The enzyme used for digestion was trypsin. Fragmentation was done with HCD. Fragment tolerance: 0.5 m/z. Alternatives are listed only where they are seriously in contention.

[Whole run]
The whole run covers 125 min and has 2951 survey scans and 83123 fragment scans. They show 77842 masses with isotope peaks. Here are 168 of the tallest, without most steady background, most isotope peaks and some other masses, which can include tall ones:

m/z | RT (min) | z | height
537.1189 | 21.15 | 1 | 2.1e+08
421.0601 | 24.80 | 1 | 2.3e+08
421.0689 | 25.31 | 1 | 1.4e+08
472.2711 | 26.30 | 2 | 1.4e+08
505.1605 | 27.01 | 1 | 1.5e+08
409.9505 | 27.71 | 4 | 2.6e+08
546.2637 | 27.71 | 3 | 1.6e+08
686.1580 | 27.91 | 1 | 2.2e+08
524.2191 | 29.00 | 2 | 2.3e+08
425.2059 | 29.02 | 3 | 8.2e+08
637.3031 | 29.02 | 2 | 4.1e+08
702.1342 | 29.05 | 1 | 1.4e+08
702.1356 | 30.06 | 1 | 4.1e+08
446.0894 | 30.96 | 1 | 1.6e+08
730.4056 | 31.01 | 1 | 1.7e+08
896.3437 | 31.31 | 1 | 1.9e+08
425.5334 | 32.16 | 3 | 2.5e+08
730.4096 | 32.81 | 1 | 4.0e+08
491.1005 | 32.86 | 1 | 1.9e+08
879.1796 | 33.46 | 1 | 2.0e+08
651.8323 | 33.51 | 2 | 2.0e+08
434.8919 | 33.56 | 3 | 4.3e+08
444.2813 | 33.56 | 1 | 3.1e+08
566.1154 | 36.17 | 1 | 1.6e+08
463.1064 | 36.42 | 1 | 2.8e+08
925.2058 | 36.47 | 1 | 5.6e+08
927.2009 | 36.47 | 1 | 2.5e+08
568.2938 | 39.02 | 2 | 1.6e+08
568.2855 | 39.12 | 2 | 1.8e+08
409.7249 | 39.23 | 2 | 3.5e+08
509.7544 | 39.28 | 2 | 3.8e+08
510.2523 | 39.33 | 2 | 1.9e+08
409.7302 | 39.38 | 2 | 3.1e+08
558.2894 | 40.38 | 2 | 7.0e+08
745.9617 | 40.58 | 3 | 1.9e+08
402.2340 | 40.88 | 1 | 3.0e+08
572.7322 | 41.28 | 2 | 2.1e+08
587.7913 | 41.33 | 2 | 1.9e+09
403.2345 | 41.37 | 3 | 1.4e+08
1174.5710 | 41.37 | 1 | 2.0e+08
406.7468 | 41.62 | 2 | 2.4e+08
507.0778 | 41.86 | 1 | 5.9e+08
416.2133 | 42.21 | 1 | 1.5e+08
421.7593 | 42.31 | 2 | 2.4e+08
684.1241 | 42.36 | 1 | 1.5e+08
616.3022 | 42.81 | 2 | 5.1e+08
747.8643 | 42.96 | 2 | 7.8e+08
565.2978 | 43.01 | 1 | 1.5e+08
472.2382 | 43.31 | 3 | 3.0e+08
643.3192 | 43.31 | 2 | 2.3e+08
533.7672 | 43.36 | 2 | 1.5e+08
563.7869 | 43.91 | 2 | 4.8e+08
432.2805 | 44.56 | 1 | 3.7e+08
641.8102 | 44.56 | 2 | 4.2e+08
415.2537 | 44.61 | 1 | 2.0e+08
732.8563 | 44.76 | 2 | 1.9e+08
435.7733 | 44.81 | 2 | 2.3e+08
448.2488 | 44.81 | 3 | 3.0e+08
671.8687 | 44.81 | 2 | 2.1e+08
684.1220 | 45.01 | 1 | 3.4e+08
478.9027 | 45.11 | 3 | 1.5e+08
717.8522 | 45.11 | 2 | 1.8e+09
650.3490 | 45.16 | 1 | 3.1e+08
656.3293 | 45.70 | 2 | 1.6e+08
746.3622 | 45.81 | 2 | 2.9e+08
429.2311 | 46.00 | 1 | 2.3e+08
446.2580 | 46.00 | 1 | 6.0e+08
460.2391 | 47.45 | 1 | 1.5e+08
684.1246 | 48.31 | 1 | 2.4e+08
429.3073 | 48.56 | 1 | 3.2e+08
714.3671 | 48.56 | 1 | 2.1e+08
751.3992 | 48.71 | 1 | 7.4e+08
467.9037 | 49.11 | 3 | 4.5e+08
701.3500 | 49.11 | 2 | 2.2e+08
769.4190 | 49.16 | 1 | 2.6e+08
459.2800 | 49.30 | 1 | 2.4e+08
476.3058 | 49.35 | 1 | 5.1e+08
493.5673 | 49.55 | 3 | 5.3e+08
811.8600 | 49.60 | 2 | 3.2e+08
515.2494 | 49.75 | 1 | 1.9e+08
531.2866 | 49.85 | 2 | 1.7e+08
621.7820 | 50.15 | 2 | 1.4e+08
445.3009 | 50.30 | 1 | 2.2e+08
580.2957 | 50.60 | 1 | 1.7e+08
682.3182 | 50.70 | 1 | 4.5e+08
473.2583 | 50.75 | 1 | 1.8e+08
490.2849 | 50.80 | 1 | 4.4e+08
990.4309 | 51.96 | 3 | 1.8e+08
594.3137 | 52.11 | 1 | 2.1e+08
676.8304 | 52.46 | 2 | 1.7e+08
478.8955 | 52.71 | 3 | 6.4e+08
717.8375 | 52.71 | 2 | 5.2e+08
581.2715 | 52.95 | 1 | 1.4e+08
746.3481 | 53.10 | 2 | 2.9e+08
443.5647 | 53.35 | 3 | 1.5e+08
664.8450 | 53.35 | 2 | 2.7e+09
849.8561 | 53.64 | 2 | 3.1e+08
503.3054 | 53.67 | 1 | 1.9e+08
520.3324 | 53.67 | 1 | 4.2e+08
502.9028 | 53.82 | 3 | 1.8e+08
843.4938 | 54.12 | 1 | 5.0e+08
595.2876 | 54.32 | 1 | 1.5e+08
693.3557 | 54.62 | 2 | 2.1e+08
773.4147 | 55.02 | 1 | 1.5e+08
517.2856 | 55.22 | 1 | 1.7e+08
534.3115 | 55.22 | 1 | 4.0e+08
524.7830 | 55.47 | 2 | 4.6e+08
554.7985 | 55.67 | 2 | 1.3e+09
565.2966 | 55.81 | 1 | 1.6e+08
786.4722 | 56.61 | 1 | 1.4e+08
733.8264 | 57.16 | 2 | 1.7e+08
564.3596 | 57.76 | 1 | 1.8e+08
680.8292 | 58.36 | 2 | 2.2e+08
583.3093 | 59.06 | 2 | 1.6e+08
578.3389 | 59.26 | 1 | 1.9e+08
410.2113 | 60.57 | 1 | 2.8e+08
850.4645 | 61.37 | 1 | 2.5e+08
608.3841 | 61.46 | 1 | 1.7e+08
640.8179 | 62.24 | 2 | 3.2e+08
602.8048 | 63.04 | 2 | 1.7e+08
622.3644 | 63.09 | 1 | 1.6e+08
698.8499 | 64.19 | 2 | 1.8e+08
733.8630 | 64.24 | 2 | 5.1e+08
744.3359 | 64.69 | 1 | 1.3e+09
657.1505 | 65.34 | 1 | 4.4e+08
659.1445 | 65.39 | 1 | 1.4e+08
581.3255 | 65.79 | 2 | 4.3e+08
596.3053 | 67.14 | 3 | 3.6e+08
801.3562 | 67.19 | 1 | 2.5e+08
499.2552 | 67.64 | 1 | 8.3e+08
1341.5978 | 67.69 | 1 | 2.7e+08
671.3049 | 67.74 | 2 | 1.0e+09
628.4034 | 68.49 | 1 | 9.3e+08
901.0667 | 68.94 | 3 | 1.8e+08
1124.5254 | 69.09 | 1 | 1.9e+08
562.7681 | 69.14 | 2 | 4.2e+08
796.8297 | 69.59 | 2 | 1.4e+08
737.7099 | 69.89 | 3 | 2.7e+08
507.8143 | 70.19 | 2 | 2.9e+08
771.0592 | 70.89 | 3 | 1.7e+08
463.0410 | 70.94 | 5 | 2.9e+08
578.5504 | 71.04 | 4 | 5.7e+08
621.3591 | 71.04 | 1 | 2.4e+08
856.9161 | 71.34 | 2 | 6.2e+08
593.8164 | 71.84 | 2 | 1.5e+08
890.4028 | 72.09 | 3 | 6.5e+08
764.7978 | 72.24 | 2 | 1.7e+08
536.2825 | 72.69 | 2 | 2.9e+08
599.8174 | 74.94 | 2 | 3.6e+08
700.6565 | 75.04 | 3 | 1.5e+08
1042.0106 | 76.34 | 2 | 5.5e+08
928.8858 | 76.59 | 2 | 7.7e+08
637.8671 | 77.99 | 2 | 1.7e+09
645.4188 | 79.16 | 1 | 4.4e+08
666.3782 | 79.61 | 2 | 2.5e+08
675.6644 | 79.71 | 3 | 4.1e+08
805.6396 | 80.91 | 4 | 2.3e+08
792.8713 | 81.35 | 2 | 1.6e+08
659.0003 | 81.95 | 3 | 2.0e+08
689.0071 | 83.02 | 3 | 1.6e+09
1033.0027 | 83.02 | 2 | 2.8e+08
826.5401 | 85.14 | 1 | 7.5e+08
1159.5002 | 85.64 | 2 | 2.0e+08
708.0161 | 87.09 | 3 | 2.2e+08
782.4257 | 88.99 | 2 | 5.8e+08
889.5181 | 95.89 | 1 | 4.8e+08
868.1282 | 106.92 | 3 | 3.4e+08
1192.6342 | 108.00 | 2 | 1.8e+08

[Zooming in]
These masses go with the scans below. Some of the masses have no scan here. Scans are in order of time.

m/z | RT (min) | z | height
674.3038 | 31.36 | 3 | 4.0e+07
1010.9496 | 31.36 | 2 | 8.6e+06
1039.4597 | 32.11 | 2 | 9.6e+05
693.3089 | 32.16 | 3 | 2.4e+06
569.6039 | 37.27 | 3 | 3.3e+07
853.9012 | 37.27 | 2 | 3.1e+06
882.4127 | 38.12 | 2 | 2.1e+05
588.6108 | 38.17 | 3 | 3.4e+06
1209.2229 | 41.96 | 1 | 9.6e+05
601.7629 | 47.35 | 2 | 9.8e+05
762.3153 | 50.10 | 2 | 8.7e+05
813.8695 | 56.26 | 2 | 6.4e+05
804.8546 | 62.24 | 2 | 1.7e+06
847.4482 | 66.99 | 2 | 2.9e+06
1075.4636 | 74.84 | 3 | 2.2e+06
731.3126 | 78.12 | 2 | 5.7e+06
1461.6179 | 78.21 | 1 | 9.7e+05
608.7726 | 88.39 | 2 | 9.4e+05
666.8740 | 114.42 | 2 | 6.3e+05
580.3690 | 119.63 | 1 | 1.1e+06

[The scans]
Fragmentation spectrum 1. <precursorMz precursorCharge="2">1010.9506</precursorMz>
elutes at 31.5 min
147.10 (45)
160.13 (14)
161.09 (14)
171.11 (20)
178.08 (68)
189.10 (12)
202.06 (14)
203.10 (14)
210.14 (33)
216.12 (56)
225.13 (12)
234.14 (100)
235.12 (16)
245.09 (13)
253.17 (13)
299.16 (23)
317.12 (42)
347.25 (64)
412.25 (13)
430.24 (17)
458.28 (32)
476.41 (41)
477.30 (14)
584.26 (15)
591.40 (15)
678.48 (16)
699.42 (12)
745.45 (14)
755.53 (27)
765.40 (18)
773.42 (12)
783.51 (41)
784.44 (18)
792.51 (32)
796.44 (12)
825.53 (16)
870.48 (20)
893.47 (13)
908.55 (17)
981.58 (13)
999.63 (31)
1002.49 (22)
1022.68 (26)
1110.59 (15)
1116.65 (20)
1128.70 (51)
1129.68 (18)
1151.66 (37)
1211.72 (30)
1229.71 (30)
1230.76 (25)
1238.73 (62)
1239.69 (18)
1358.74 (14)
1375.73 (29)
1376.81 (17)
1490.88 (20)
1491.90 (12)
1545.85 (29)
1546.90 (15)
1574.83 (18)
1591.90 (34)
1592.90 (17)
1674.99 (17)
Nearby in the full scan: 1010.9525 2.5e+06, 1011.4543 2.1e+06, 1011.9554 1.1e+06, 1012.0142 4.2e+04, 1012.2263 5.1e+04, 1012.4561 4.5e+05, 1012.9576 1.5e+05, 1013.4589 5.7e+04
Assigned peaks: 147.10: y1; 234.14: y2; 347.25: y3; 476.41: y4; 591.40: y5; 678.48: y6; 792.51: y7; 893.47: y8; 1022.68: y9; 1151.66: y10; 1238.73: y11; 1375.73: y12; 1490.88: y13; 1591.90: y14; 796.44: y14 2+; 189.10: b2; 317.12: b3; 430.24: b4; 783.51: b7; 870.48: b8; 999.63: b9; 1128.70: b10; 1229.71: b11; 1545.85: b14; 773.42: b14 2+; 1674.99: b15; 1358.74: y12-NH3; 1574.83: y14-NH3; 171.11: b2-H2O; 299.16: b3-H2O; 412.25: b4-H2O; 765.40: b7-H2O; 981.58: b9-H2O; 1110.59: b10-H2O; 1211.72: b11-H2O; 755.53: a7; 477.30: y4 isotope; 784.44: b7 isotope; 1129.68: b10 isotope; 1230.76: b11 isotope; 1239.69: y11 isotope; 1376.81: y12 isotope; 1491.90: y13 isotope; 1546.90: b14 isotope; 1592.90: y14 isotope
Hits: {"TSQLTDHSEETNSDELSK": "very strong"}

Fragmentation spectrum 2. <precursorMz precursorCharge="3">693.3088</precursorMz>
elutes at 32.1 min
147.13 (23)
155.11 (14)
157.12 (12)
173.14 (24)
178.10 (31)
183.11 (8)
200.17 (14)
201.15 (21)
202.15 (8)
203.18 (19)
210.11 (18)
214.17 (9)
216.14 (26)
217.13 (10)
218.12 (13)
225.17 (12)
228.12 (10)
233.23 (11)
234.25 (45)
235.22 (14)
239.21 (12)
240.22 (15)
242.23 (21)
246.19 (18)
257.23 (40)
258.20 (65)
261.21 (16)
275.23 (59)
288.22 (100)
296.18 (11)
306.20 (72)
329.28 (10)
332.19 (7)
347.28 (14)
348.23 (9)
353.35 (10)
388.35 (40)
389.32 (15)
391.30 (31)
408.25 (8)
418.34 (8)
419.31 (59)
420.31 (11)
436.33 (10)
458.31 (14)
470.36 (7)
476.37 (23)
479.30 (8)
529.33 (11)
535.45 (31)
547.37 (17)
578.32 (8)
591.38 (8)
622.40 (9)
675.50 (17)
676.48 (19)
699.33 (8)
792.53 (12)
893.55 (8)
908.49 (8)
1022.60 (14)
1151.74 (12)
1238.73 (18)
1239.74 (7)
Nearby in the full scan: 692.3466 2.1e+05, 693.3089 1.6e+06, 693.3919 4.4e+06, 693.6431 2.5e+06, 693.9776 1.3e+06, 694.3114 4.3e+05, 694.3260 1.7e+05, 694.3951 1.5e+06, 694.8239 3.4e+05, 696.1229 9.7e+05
Against scan 1, the neutral mass is about 57.02 Da heavier. The peaks in common include scan 1's y2, y3, y4, y5, y7, y8, y9 and y11. Shifted by that mass: that scan's b2 to 246.19.
Assigned peaks: 147.13: y1; 234.25: y2; 347.28: y3; 476.37: y4; 591.38: y5; 296.18: y5 2+; 792.53: y7; 893.55: y8; 1022.60: y9; 1238.73: y11; 246.19: b2; 329.28: y3-H2O; 458.31: y4-H2O; 228.12: b2-H2O; 470.36: b4-NH3; 218.12: a2; 1239.74: y11 isotope
Hits: {"(+57.02)-TSQLTDHSEETNSDELSK": "moderate"}

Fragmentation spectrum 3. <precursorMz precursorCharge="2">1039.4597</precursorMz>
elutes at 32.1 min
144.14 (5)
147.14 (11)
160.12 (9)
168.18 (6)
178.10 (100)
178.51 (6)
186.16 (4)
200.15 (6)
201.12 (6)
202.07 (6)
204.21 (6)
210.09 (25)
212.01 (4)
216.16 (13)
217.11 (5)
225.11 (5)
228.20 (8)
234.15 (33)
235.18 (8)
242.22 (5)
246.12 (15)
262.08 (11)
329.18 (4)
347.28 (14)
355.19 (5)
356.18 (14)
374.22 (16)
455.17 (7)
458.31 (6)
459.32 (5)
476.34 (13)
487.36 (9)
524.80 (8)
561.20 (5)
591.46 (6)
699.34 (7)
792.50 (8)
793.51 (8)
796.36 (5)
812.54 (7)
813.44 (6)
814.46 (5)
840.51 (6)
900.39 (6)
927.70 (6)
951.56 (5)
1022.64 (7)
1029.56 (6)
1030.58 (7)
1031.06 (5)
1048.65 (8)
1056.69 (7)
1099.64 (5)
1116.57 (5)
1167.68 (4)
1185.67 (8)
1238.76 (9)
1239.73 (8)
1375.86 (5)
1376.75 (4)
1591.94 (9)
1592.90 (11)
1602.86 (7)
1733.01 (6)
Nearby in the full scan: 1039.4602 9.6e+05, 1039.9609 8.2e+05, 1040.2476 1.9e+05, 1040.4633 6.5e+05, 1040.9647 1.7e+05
Against scan 1, this peptide measures about 57.02 Da heavier. Shared peaks include scan 1's y3, y4, y5, y7, y9, y11, y14 and y14 2+. Shifted by that mass: that scan's b2 to 246.12, b3 to 374.22, b4 to 487.36, b7 to 840.51, b8 to 927.70.
Assigned peaks: 147.14: y1; 234.15: y2; 347.28: y3; 476.34: y4; 591.46: y5; 792.50: y7; 1022.64: y9; 1238.76: y11; 1591.94: y14; 796.36: y14 2+; 246.12: b2; 374.22: b3; 487.36: b4; 840.51: b7; 927.70: b8; 1056.69: b9; 1185.67: b10; 1602.86: b14; 216.16: y2-H2O; 329.18: y3-H2O; 458.31: y4-H2O; 228.20: b2-H2O; 356.18: b3-H2O; 1167.68: b10-H2O; 812.54: a7; 1030.58: p-H2O 2+; 1239.73: y11 isotope; 1592.90: y14 isotope
Hits: {"(+57.02)-TSQLTDHSEETNSDELSK": "moderate"}

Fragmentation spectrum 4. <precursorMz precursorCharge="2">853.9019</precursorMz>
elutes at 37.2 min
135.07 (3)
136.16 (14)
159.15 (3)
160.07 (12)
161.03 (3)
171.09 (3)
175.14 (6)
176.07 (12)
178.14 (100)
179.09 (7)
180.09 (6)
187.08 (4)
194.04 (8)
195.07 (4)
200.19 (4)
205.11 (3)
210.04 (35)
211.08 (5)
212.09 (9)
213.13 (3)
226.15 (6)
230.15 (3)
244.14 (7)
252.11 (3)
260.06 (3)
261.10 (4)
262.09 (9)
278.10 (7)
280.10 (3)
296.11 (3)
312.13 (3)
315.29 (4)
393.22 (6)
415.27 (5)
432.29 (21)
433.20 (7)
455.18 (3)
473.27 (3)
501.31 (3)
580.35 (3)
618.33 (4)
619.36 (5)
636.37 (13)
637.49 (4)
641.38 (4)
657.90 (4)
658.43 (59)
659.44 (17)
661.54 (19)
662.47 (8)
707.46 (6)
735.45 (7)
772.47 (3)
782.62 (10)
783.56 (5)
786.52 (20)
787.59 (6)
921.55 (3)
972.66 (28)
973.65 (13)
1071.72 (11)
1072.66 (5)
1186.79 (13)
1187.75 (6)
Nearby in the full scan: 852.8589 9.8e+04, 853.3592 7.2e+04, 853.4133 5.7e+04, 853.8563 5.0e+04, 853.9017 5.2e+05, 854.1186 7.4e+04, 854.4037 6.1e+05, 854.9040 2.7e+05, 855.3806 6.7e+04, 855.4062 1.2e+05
Assigned peaks: 175.14: y1; 432.29: y3; 658.43: y5; 786.52: y6; 972.66: y7; 1071.72: y8; 1186.79: y9; 657.90: y10 2+; 772.47: y12 2+; 278.10: b2; 393.22: b3; 636.37: b5; 735.45: b6; 921.55: b7; 415.27: y3-NH3; 641.38: y5-NH3; 618.33: b5-H2O; 619.36: b5-NH3; 707.46: a6; 159.15: imm. W; 433.20: y3 isotope; 637.49: b5 isotope; 659.44: y5 isotope; 787.59: y6 isotope; 973.65: y7 isotope; 1072.66: y8 isotope; 1187.75: y9 isotope
Hits: {"YNDKDVWKPEPC(+57.02)R": "very strong"}

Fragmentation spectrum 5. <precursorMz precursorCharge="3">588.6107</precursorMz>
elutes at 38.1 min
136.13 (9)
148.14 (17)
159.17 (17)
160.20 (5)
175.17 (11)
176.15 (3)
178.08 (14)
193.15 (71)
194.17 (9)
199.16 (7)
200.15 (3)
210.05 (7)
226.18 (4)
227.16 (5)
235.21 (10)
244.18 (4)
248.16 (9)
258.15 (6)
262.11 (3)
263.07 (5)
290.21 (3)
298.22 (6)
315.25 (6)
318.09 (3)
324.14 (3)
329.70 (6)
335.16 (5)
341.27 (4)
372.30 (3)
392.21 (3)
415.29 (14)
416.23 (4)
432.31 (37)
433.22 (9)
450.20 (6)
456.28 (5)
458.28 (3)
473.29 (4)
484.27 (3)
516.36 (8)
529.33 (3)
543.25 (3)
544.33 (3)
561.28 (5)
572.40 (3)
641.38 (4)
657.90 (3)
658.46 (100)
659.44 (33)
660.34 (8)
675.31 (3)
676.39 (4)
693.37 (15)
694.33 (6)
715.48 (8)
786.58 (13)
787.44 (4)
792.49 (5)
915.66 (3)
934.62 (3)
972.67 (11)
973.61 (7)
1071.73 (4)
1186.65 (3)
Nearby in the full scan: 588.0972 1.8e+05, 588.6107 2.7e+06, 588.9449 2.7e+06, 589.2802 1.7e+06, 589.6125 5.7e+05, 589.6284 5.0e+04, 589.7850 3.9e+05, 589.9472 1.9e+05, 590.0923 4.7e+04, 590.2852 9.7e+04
Relative to scan 4, the neutral mass is about 57.02 Da heavier. Recurring here: scan 4's y1, y3, y5, y6, y7, y8 and y9. Shifted by that mass: scan 4's b3 to 450.20, b5 to 693.37, b6 to 792.49.
Assigned peaks: 175.17: y1; 432.31: y3; 658.46: y5; 786.58: y6; 972.67: y7; 1071.73: y8; 1186.65: y9; 450.20: b3; 693.37: b5; 792.49: b6; 415.29: y3-NH3; 543.25: y4-H2O; 544.33: y4-NH3; 641.38: y5-NH3; 675.31: b5-H2O; 676.39: b5-NH3; 193.15: a1; 715.48: y11 2+ or b11 2+; 136.13: imm. Y; 159.17: imm. W; 416.23: y3-NH3 isotope; 433.22: y3 isotope; 659.44: y5 isotope; 694.33: b5 isotope; 787.44: y6 isotope; 973.61: y7 isotope
Hits: {"(+57.02)-YNDKDVWKPEPC(+57.02)R": "moderate"}

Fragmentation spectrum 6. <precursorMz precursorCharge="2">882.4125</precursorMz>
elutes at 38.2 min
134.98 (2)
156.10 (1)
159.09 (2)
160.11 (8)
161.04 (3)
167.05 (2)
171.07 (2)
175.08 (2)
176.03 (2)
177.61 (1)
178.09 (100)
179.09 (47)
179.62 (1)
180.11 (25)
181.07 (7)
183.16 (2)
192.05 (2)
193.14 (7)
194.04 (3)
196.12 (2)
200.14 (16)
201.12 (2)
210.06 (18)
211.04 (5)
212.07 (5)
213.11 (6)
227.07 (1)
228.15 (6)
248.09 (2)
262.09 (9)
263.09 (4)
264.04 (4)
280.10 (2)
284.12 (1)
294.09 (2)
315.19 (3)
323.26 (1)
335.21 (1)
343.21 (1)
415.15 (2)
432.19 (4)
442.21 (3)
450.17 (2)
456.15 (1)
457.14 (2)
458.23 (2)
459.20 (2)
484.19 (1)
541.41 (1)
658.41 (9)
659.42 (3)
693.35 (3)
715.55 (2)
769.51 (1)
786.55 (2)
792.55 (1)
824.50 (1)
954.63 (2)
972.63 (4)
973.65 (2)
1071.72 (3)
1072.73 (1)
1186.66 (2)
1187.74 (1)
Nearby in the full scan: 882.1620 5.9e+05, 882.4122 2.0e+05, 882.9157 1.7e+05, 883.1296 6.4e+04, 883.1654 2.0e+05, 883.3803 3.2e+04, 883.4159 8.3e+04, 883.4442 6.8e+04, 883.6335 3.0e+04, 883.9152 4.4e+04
Assigned peaks: 175.08: y1; 658.41: y5; 972.63: y7; 1071.72: y8; 693.35: b5; 415.15: y3-NH3; 193.14: a1; 659.42: y5 isotope; 973.65: y7 isotope; 1072.73: y8 isotope
Hits: {"(+57.02)-YNDKDVWKPEPC(+57.02)R": "weak"}

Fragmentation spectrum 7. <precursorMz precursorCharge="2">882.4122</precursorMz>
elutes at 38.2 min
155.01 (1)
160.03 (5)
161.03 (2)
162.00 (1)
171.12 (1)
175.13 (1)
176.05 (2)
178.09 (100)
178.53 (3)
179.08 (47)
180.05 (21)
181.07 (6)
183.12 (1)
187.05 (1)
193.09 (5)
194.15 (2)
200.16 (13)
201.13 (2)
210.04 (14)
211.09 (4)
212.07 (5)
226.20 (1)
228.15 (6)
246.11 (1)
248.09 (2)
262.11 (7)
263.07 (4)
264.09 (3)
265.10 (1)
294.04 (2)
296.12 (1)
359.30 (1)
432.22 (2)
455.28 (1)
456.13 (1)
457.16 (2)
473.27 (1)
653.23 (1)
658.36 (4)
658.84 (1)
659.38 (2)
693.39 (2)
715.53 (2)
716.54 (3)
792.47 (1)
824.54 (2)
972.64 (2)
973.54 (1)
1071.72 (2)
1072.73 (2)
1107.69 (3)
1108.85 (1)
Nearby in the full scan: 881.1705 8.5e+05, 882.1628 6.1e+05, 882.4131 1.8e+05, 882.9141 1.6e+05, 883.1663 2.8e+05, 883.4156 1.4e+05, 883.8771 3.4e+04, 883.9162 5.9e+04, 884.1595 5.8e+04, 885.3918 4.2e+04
Assigned peaks: 658.36: y5; 972.64: y7; 1071.72: y8; 193.09: a1; 973.54: y7 isotope; 1072.73: y8 isotope
Hits: {"(+57.02)-YNDKDVWKPEPC(+57.02)R": "very weak"}

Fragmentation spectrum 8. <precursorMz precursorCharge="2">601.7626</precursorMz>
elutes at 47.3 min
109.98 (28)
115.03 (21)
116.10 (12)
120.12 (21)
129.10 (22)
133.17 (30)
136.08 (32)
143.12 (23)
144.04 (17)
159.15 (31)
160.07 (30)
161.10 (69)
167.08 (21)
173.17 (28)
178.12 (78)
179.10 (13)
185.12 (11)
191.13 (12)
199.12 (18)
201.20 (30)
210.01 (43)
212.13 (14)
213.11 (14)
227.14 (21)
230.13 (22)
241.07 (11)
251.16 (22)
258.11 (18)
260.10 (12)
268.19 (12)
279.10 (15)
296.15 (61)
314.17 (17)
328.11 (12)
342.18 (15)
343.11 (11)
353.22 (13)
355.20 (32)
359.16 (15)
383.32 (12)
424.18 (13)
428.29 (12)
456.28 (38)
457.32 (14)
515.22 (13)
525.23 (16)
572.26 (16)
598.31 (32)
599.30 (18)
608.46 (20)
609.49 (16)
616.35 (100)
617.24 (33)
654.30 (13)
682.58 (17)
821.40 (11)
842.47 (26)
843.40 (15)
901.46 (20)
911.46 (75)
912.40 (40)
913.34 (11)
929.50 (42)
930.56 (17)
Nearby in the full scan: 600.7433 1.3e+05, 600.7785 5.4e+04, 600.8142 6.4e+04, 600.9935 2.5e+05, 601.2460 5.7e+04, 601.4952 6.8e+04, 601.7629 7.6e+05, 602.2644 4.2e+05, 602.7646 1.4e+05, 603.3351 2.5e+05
Assigned peaks: 161.10: y2; 258.11: b2; 355.20: b3; 515.22: b4; 616.35: b5; 842.47: b7; 929.50: b8; 598.31: b5-H2O; 911.46: b8-H2O; 133.17: a1; 230.13: a2; 901.46: a8; 617.24: b5 isotope; 843.40: b7 isotope; 912.40: b8-H2O isotope; 930.56: b8 isotope
Hits: {"C(+57.02)PPC(+57.02)TPESLAA": "very strong"}

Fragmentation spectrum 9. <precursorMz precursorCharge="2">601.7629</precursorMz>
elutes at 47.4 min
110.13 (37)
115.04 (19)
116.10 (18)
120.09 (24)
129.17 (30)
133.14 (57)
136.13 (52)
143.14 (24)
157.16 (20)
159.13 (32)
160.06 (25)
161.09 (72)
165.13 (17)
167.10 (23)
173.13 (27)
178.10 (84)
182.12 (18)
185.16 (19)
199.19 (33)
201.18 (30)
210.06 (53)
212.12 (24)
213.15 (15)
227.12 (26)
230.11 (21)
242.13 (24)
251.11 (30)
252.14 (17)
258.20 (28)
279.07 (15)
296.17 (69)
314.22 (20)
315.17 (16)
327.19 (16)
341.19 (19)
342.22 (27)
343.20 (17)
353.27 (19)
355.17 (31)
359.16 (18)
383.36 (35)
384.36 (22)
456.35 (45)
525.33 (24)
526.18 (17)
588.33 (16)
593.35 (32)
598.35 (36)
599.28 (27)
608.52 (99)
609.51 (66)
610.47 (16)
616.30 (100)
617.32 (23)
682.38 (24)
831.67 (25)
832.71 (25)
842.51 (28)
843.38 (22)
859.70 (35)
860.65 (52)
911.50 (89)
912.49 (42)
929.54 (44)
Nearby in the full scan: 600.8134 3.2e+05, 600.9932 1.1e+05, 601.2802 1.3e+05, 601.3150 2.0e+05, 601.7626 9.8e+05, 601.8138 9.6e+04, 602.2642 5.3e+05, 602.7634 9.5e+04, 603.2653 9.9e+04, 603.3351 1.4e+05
The same precursor as scan 8 and at about the same time. Shared peaks include scan 8's b2, b3, b5, b7, b8 and y2.
Assigned peaks: 161.09: y2; 258.20: b2; 355.17: b3; 616.30: b5; 842.51: b7; 929.54: b8; 143.14: y2-H2O; 133.14: a1; 230.11: a2; 327.19: a3; 617.32: b5 isotope
Hits: {"C(+57.02)PPC(+57.02)TPESLAA": "very strong"}

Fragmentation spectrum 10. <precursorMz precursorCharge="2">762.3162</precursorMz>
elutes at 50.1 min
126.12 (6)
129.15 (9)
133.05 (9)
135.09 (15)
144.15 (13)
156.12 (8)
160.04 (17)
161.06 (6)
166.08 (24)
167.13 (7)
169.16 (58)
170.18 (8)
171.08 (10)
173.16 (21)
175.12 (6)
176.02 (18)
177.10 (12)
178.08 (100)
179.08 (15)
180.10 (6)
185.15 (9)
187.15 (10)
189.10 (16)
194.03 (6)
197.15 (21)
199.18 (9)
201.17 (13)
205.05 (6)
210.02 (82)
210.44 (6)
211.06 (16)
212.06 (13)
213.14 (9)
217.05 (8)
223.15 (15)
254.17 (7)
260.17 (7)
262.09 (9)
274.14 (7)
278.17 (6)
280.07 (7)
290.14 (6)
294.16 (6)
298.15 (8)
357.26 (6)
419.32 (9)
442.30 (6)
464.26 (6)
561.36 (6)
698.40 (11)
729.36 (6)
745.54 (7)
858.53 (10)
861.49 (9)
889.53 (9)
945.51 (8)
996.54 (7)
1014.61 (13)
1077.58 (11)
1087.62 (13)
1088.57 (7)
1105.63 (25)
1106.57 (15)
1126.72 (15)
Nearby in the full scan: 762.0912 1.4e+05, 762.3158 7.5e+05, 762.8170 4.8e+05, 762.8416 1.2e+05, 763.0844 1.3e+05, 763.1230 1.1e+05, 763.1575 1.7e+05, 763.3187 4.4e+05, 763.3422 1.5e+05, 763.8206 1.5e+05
Assigned peaks: 166.08: y1; 223.15: y2; 419.32: y4; 217.05: b2; 698.40: b7; 858.53: b8; 945.51: b9; 1105.63: b10; 205.05: y2-H2O; 199.18: b2-H2O; 189.10: a2; 1106.57: b10 isotope
Hits: {"DTSTGVHC(+57.02)SC(+57.02)PVGF": "strong"}

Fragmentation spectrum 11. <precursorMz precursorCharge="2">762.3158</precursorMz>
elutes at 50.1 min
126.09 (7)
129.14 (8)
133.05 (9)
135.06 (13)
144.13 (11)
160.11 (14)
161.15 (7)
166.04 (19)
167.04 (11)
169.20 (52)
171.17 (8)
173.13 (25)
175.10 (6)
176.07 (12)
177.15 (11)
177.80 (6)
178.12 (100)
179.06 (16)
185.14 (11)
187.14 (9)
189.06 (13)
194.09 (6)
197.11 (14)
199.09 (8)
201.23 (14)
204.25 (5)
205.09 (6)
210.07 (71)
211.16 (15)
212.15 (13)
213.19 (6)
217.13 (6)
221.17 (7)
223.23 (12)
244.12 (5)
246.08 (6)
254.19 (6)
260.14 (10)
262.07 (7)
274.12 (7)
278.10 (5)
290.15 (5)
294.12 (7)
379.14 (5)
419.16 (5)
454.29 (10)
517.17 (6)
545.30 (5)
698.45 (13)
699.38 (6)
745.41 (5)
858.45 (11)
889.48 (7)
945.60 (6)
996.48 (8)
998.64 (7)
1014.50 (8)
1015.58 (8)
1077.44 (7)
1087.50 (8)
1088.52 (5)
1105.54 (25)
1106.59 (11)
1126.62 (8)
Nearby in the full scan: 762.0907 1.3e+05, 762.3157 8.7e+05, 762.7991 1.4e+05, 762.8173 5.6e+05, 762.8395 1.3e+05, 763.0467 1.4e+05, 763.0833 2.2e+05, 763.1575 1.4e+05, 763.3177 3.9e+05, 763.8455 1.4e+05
Same precursor as scan 10 and at about the same time. The peaks in common include that scan's b2, b7, b8, b10, y1 and y2.
Assigned peaks: 166.04: y1; 223.23: y2; 217.13: b2; 698.45: b7; 858.45: b8; 1105.54: b10; 199.09: b2-H2O; 1087.50: b10-H2O; 189.06: a2; 699.38: b7 isotope; 1106.59: b10 isotope
Hits: {"DTSTGVHC(+57.02)SC(+57.02)PVGF": "strong"}

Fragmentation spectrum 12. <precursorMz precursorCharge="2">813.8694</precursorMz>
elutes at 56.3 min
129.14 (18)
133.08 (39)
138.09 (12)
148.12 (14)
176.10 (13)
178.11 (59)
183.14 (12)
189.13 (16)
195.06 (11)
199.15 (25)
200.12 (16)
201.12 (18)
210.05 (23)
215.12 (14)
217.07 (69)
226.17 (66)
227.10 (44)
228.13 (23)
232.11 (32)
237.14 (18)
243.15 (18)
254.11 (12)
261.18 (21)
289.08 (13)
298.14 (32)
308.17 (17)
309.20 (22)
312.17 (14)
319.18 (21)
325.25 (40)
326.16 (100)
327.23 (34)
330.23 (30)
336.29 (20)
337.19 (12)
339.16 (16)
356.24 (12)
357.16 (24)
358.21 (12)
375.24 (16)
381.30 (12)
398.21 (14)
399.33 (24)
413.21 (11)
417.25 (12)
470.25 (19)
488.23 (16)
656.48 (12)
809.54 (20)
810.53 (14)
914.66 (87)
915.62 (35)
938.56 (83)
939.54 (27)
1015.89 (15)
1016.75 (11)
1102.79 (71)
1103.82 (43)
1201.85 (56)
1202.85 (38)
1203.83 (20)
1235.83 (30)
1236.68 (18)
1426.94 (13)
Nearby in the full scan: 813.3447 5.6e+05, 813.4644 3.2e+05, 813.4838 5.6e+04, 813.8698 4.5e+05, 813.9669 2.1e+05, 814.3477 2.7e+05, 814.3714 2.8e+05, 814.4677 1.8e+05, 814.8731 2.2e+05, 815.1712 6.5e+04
Assigned peaks: 148.12: y1; 261.18: y2; 237.14: b2; 336.29: b3; 809.54: b8; 938.56: b9; 243.15: y2-H2O; 308.17: a3; 939.54: b9 isotope
Hits: {"VHVSEEGAEPEAMLE": "strong"}

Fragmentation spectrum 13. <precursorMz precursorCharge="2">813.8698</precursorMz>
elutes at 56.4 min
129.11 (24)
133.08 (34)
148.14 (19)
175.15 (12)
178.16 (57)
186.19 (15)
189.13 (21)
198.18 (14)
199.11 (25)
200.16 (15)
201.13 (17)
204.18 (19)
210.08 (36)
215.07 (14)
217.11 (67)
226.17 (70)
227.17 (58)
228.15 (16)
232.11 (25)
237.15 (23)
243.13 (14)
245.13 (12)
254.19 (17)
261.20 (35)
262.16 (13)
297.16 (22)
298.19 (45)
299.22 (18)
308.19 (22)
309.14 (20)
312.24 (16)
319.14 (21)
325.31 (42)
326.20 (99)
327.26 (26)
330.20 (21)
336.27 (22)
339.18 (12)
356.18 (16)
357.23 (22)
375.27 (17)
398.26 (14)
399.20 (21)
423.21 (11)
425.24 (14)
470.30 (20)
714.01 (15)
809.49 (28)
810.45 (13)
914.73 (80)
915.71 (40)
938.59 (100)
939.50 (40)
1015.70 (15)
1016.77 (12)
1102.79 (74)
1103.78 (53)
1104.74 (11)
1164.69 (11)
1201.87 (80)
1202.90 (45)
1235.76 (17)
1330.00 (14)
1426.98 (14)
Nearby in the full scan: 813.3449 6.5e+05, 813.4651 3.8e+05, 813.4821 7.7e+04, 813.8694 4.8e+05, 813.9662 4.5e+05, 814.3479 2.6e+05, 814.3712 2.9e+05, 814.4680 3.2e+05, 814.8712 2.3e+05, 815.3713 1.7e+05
Same precursor as scan 12 and at about the same time. Recurring here: scan 12's b2, b3, b8, b9, y1 and y2.
Assigned peaks: 148.14: y1; 261.20: y2; 237.15: b2; 336.27: b3; 423.21: b4; 809.49: b8; 938.59: b9; 1164.69: b11; 243.13: y2-H2O; 308.19: a3; 810.45: b8 isotope; 939.50: b9 isotope
Hits: {"VHVSEEGAEPEAMLE": "strong"}

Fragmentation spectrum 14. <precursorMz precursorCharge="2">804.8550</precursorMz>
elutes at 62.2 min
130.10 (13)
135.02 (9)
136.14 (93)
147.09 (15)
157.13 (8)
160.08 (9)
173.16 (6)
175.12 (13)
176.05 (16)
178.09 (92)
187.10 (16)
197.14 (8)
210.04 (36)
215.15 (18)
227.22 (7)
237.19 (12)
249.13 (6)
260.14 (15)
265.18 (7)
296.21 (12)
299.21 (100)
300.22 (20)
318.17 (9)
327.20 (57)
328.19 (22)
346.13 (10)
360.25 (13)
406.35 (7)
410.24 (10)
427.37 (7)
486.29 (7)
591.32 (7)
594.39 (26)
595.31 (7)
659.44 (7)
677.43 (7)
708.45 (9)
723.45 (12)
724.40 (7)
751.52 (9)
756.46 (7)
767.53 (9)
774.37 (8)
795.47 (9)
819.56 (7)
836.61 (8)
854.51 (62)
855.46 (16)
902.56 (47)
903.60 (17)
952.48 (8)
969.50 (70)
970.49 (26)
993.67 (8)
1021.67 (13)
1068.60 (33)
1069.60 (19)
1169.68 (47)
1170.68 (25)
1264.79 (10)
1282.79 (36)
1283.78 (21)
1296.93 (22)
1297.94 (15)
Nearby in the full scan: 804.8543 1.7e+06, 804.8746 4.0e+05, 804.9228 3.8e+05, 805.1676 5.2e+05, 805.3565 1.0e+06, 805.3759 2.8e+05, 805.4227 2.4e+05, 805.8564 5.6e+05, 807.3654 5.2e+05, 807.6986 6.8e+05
Assigned peaks: 175.12: y1; 406.35: y3; 594.39: y5; 723.45: y6; 854.51: y7; 969.50: y8; 1068.60: y9; 1169.68: y10; 1282.79: y11; 327.20: b2; 318.17: y2-NH3; 952.48: y8-NH3; 1264.79: y11-H2O; 299.21: a2; 595.31: y5 isotope; 724.40: y6 isotope; 855.46: y7 isotope; 970.49: y8 isotope; 1069.60: y9 isotope; 1170.68: y10 isotope; 1283.78: y11 isotope
Hits: {"YYLTVDMESTAC(+57.02)R": "very strong"}

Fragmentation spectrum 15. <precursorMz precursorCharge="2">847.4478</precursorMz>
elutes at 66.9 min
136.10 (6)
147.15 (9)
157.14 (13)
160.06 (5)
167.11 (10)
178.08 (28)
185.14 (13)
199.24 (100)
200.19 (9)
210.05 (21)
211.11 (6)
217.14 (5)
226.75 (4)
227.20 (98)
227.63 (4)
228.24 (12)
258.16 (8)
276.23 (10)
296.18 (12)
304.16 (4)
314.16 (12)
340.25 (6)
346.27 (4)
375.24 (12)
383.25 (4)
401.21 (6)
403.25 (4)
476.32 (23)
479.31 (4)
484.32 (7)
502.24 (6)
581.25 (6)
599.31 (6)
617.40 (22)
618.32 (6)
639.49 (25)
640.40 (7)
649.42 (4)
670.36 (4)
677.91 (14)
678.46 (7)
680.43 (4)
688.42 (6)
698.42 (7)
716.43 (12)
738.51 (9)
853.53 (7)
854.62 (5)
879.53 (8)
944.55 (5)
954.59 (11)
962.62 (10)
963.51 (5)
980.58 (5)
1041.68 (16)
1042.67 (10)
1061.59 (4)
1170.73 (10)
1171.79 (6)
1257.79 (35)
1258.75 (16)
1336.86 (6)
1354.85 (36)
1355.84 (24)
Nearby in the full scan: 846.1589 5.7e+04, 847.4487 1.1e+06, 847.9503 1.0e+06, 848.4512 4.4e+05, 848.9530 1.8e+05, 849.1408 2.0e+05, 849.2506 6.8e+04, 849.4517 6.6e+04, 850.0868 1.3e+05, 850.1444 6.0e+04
Assigned peaks: 147.15: y1; 276.23: y2; 375.24: y3; 476.32: y4; 639.49: y5; 738.51: y6; 853.53: y7; 954.59: y8; 1041.68: y9; 1170.73: y10; 1257.79: y11; 1354.85: y12; 677.91: y12 2+; 227.20: b2; 340.25: b3; 258.16: y2-H2O; 1336.86: y12-H2O; 199.24: a2; 136.10: imm. Y; 640.40: y5 isotope; 854.62: y7 isotope; 1042.67: y9 isotope; 1171.79: y10 isotope; 1258.75: y11 isotope; 1355.84: y12 isotope
Hits: {"ILLPSESTDVYTVEK": "very strong"}

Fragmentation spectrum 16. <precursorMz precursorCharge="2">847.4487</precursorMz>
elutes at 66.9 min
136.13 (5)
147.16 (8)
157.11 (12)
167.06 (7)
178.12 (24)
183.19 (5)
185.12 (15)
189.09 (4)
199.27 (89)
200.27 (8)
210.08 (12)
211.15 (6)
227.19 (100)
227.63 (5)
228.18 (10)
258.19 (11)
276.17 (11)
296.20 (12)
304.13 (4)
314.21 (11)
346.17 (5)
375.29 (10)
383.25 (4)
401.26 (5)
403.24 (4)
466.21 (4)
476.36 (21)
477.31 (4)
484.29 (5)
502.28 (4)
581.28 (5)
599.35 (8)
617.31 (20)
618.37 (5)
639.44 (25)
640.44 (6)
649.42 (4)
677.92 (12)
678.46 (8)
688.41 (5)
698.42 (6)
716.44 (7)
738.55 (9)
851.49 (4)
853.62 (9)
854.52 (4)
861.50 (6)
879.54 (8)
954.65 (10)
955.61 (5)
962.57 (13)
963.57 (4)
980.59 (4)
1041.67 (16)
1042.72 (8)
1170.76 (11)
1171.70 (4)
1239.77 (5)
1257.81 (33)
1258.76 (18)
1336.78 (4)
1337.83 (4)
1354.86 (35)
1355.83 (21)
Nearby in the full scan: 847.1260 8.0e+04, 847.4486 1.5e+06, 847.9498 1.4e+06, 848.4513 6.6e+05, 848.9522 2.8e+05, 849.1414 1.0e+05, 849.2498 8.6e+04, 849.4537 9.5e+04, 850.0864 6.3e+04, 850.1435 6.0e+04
Same precursor as scan 15 and at about the same time. The peaks in common include that scan's y6, y7, y8, y9, y10, y11, y12 and y12 2+.
Assigned peaks: 147.16: y1; 276.17: y2; 375.29: y3; 476.36: y4; 639.44: y5; 738.55: y6; 853.62: y7; 954.65: y8; 1041.67: y9; 1170.76: y10; 1257.81: y11; 1354.86: y12; 677.92: y12 2+; 227.19: b2; 258.19: y2-H2O; 1239.77: y11-H2O; 1336.78: y12-H2O; 199.27: a2; 136.13: imm. Y; 477.31: y4 isotope; 640.44: y5 isotope; 854.52: y7 isotope; 955.61: y8 isotope; 1042.72: y9 isotope; 1171.70: y10 isotope; 1258.76: y11 isotope; 1355.83: y12 isotope
Hits: {"ILLPSESTDVYTVEK": "very strong"}

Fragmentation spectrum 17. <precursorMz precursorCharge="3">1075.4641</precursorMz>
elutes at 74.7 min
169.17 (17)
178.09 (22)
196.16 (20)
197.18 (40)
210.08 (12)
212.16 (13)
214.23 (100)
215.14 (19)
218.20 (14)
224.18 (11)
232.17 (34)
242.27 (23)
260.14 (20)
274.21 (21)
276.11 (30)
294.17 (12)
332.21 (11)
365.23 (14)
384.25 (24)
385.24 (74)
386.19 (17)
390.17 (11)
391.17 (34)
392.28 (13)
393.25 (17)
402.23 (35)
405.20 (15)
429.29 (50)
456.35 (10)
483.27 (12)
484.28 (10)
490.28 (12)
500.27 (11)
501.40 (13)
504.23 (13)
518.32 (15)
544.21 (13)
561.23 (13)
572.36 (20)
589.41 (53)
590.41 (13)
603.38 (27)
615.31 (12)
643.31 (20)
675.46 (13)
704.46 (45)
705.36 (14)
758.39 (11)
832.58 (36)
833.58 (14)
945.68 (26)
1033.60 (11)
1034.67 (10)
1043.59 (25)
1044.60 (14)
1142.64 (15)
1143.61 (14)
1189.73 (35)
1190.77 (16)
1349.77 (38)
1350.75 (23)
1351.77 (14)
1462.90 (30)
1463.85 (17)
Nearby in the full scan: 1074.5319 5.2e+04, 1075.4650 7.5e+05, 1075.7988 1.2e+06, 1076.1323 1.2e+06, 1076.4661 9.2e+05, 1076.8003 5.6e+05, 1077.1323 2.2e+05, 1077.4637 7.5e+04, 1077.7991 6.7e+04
Assigned peaks: 218.20: y2; 332.21: y3; 429.29: y4; 589.41: y5; 704.46: y6; 832.58: y7; 945.68: y8; 1189.73: y10; 1349.77: y11; 675.46: y11 2+; 1462.90: y12; 242.27: b2; 402.23: b3; 501.40: b4; 572.36: y5-NH3; 384.25: b3-H2O; 385.24: b3-NH3; 758.39: b6-H2O; 1043.59: b9-H2O; 1142.64: b10-H2O; 214.23: a2; 386.19: b3-NH3 isotope; 590.41: y5 isotope; 705.36: y6 isotope; 833.58: y7 isotope; 1044.60: b9-H2O isotope; 1190.77: y10 isotope; 1350.75: y11 isotope; 1463.85: y12 isotope
Hits: {"QIC(+57.02)VC(+57.02)DNGNVLC(+57.02)DDVIC(+57.02)DELKDC(+57.02)PNAK": "very strong"}

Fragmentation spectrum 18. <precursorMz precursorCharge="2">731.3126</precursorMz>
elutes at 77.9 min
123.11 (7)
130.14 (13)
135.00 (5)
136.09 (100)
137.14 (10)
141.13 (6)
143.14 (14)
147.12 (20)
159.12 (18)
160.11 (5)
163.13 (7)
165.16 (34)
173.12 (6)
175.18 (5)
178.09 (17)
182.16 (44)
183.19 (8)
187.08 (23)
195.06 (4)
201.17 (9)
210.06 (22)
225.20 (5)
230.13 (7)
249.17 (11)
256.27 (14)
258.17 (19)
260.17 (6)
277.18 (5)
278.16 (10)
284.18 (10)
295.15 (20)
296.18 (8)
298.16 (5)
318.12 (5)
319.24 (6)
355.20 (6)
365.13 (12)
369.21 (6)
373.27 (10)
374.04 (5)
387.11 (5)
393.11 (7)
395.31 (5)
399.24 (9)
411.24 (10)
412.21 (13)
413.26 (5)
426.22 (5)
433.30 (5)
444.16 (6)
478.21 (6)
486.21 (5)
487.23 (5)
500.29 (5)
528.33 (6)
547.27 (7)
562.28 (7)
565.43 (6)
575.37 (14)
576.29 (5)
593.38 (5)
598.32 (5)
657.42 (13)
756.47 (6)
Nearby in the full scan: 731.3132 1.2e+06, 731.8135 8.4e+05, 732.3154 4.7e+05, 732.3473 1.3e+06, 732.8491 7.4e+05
Assigned peaks: 182.16: y1; 295.15: y2; 187.08: b2; 258.17: b3; 373.27: b4; 444.16: b5; 575.37: b6; 165.16: y1-NH3; 277.18: y2-H2O; 355.20: b4-H2O; 426.22: b5-H2O; 159.12: a2; 230.13: a3; 547.27: a6; 136.09: imm. Y; 576.29: b6 isotope
Hits: {"GEADAMSLDGGYLY": "very strong"}

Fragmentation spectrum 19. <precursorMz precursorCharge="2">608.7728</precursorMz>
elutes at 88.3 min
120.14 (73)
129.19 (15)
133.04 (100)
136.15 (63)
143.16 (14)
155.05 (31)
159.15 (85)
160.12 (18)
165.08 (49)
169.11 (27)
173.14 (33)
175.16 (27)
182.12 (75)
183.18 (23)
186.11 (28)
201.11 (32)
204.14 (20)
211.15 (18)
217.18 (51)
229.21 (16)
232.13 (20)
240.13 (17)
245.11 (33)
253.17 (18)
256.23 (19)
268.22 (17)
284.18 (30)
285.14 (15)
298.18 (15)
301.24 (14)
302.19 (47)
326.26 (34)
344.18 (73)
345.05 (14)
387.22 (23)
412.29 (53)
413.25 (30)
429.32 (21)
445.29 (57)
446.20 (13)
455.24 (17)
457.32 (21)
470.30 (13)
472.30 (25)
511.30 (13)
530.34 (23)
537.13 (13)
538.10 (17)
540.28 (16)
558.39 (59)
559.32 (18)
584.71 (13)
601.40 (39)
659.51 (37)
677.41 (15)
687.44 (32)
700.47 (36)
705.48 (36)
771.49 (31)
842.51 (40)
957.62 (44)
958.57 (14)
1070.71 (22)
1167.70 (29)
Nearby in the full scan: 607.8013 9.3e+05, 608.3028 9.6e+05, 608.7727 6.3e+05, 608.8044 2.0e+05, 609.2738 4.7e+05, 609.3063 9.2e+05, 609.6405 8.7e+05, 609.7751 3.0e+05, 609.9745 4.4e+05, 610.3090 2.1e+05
Assigned peaks: 182.12: y1; 253.17: y2; 413.25: y3; 659.51: y5; 445.29: b4; 558.39: b5; 705.48: b6; 540.28: b5-H2O; 687.44: b6-H2O; 302.19: a3; 530.34: a5; 677.41: a6; 120.14: imm. F; 136.15: imm. Y; 446.20: b4 isotope; 559.32: b5 isotope
Hits: {"TPMDIFVC(+57.02)AY": "very strong"}

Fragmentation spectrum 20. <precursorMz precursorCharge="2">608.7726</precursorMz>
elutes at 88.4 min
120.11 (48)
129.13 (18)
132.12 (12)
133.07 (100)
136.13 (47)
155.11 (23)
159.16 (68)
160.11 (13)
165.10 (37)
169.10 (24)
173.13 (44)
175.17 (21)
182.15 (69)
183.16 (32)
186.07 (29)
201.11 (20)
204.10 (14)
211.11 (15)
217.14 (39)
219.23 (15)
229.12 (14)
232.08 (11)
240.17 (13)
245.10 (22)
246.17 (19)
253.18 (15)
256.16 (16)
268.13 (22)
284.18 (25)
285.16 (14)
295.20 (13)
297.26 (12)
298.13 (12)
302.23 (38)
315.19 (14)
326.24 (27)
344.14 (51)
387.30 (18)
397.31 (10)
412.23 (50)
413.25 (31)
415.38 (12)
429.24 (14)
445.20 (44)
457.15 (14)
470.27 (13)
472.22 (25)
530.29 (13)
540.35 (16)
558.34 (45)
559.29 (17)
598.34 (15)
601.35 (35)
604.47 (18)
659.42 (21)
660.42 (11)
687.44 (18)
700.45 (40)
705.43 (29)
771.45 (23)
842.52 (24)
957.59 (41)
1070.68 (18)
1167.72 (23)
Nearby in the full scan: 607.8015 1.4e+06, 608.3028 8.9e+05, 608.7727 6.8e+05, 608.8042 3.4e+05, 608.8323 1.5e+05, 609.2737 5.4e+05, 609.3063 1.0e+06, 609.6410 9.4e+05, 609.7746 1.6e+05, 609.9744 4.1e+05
The same precursor as scan 19 and at about the same time. Shared peaks include scan 19's b4, b5, b6, y1, y2, y3 and y5.
Assigned peaks: 182.15: y1; 253.18: y2; 413.25: y3; 659.42: y5; 445.20: b4; 558.34: b5; 705.43: b6; 540.35: b5-H2O; 687.44: b6-H2O; 302.23: a3; 530.29: a5; 120.11: imm. F; 136.13: imm. Y; 559.29: b5 isotope; 660.42: y5 isotope
Hits: {"TPMDIFVC(+57.02)AY": "very strong"}

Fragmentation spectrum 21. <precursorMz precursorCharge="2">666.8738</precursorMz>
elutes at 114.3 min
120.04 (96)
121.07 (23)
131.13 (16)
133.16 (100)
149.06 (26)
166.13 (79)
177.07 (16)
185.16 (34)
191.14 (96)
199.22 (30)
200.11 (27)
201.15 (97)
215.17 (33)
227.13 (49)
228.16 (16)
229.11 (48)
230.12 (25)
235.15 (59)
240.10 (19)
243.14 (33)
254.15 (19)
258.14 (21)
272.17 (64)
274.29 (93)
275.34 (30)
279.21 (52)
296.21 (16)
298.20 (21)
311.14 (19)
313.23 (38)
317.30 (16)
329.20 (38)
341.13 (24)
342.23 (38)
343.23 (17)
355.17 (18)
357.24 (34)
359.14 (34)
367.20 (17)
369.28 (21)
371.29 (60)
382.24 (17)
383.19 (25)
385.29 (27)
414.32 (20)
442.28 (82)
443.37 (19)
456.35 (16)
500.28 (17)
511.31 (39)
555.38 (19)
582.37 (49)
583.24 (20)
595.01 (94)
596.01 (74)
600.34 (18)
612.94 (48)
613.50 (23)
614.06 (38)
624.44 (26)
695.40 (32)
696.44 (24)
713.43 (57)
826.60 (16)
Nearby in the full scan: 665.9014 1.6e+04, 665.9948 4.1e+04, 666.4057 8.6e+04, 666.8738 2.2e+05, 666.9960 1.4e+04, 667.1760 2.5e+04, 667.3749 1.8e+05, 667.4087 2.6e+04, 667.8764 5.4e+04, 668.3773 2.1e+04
Assigned peaks: 166.13: y1; 279.21: y2; 243.14: b2; 371.29: b3; 442.28: b4; 555.38: b5; 713.43: b7; 826.60: b8; 624.44: b6-H2O; 695.40: b7-H2O; 215.17: a2; 414.32: a4; 120.04: imm. F; 443.37: b4 isotope
Hits: {"LEQAISALIDLF": "very strong"}

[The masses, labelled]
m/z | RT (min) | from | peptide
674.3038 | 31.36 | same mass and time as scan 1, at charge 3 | TSQLTDHSEETNSDELSK
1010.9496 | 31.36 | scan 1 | TSQLTDHSEETNSDELSK
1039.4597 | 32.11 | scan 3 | (+57.02)-TSQLTDHSEETNSDELSK (uncertain)
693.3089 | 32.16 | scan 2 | (+57.02)-TSQLTDHSEETNSDELSK (uncertain)
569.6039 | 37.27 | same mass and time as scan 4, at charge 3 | YNDKDVWKPEPC(+57.02)R
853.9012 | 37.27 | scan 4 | YNDKDVWKPEPC(+57.02)R
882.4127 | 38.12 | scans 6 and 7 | (+57.02)-YNDKDVWKPEPC(+57.02)R (only a guess)
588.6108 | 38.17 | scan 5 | (+57.02)-YNDKDVWKPEPC(+57.02)R (uncertain)
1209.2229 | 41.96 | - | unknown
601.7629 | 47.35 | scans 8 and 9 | C(+57.02)PPC(+57.02)TPESLAA
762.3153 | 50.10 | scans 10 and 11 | DTSTGVHC(+57.02)SC(+57.02)PVGF
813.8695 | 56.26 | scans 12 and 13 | VHVSEEGAEPEAMLE
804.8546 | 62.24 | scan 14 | YYLTVDMESTAC(+57.02)R
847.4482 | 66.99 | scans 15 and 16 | ILLPSESTDVYTVEK
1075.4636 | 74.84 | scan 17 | QIC(+57.02)VC(+57.02)DNGNVLC(+57.02)DDVIC(+57.02)DELKDC(+57.02)PNAK
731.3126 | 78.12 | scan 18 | GEADAMSLDGGYLY
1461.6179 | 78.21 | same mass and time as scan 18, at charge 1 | GEADAMSLDGGYLY
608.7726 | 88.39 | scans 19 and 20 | TPMDIFVC(+57.02)AY
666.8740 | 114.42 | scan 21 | LEQAISALIDLF
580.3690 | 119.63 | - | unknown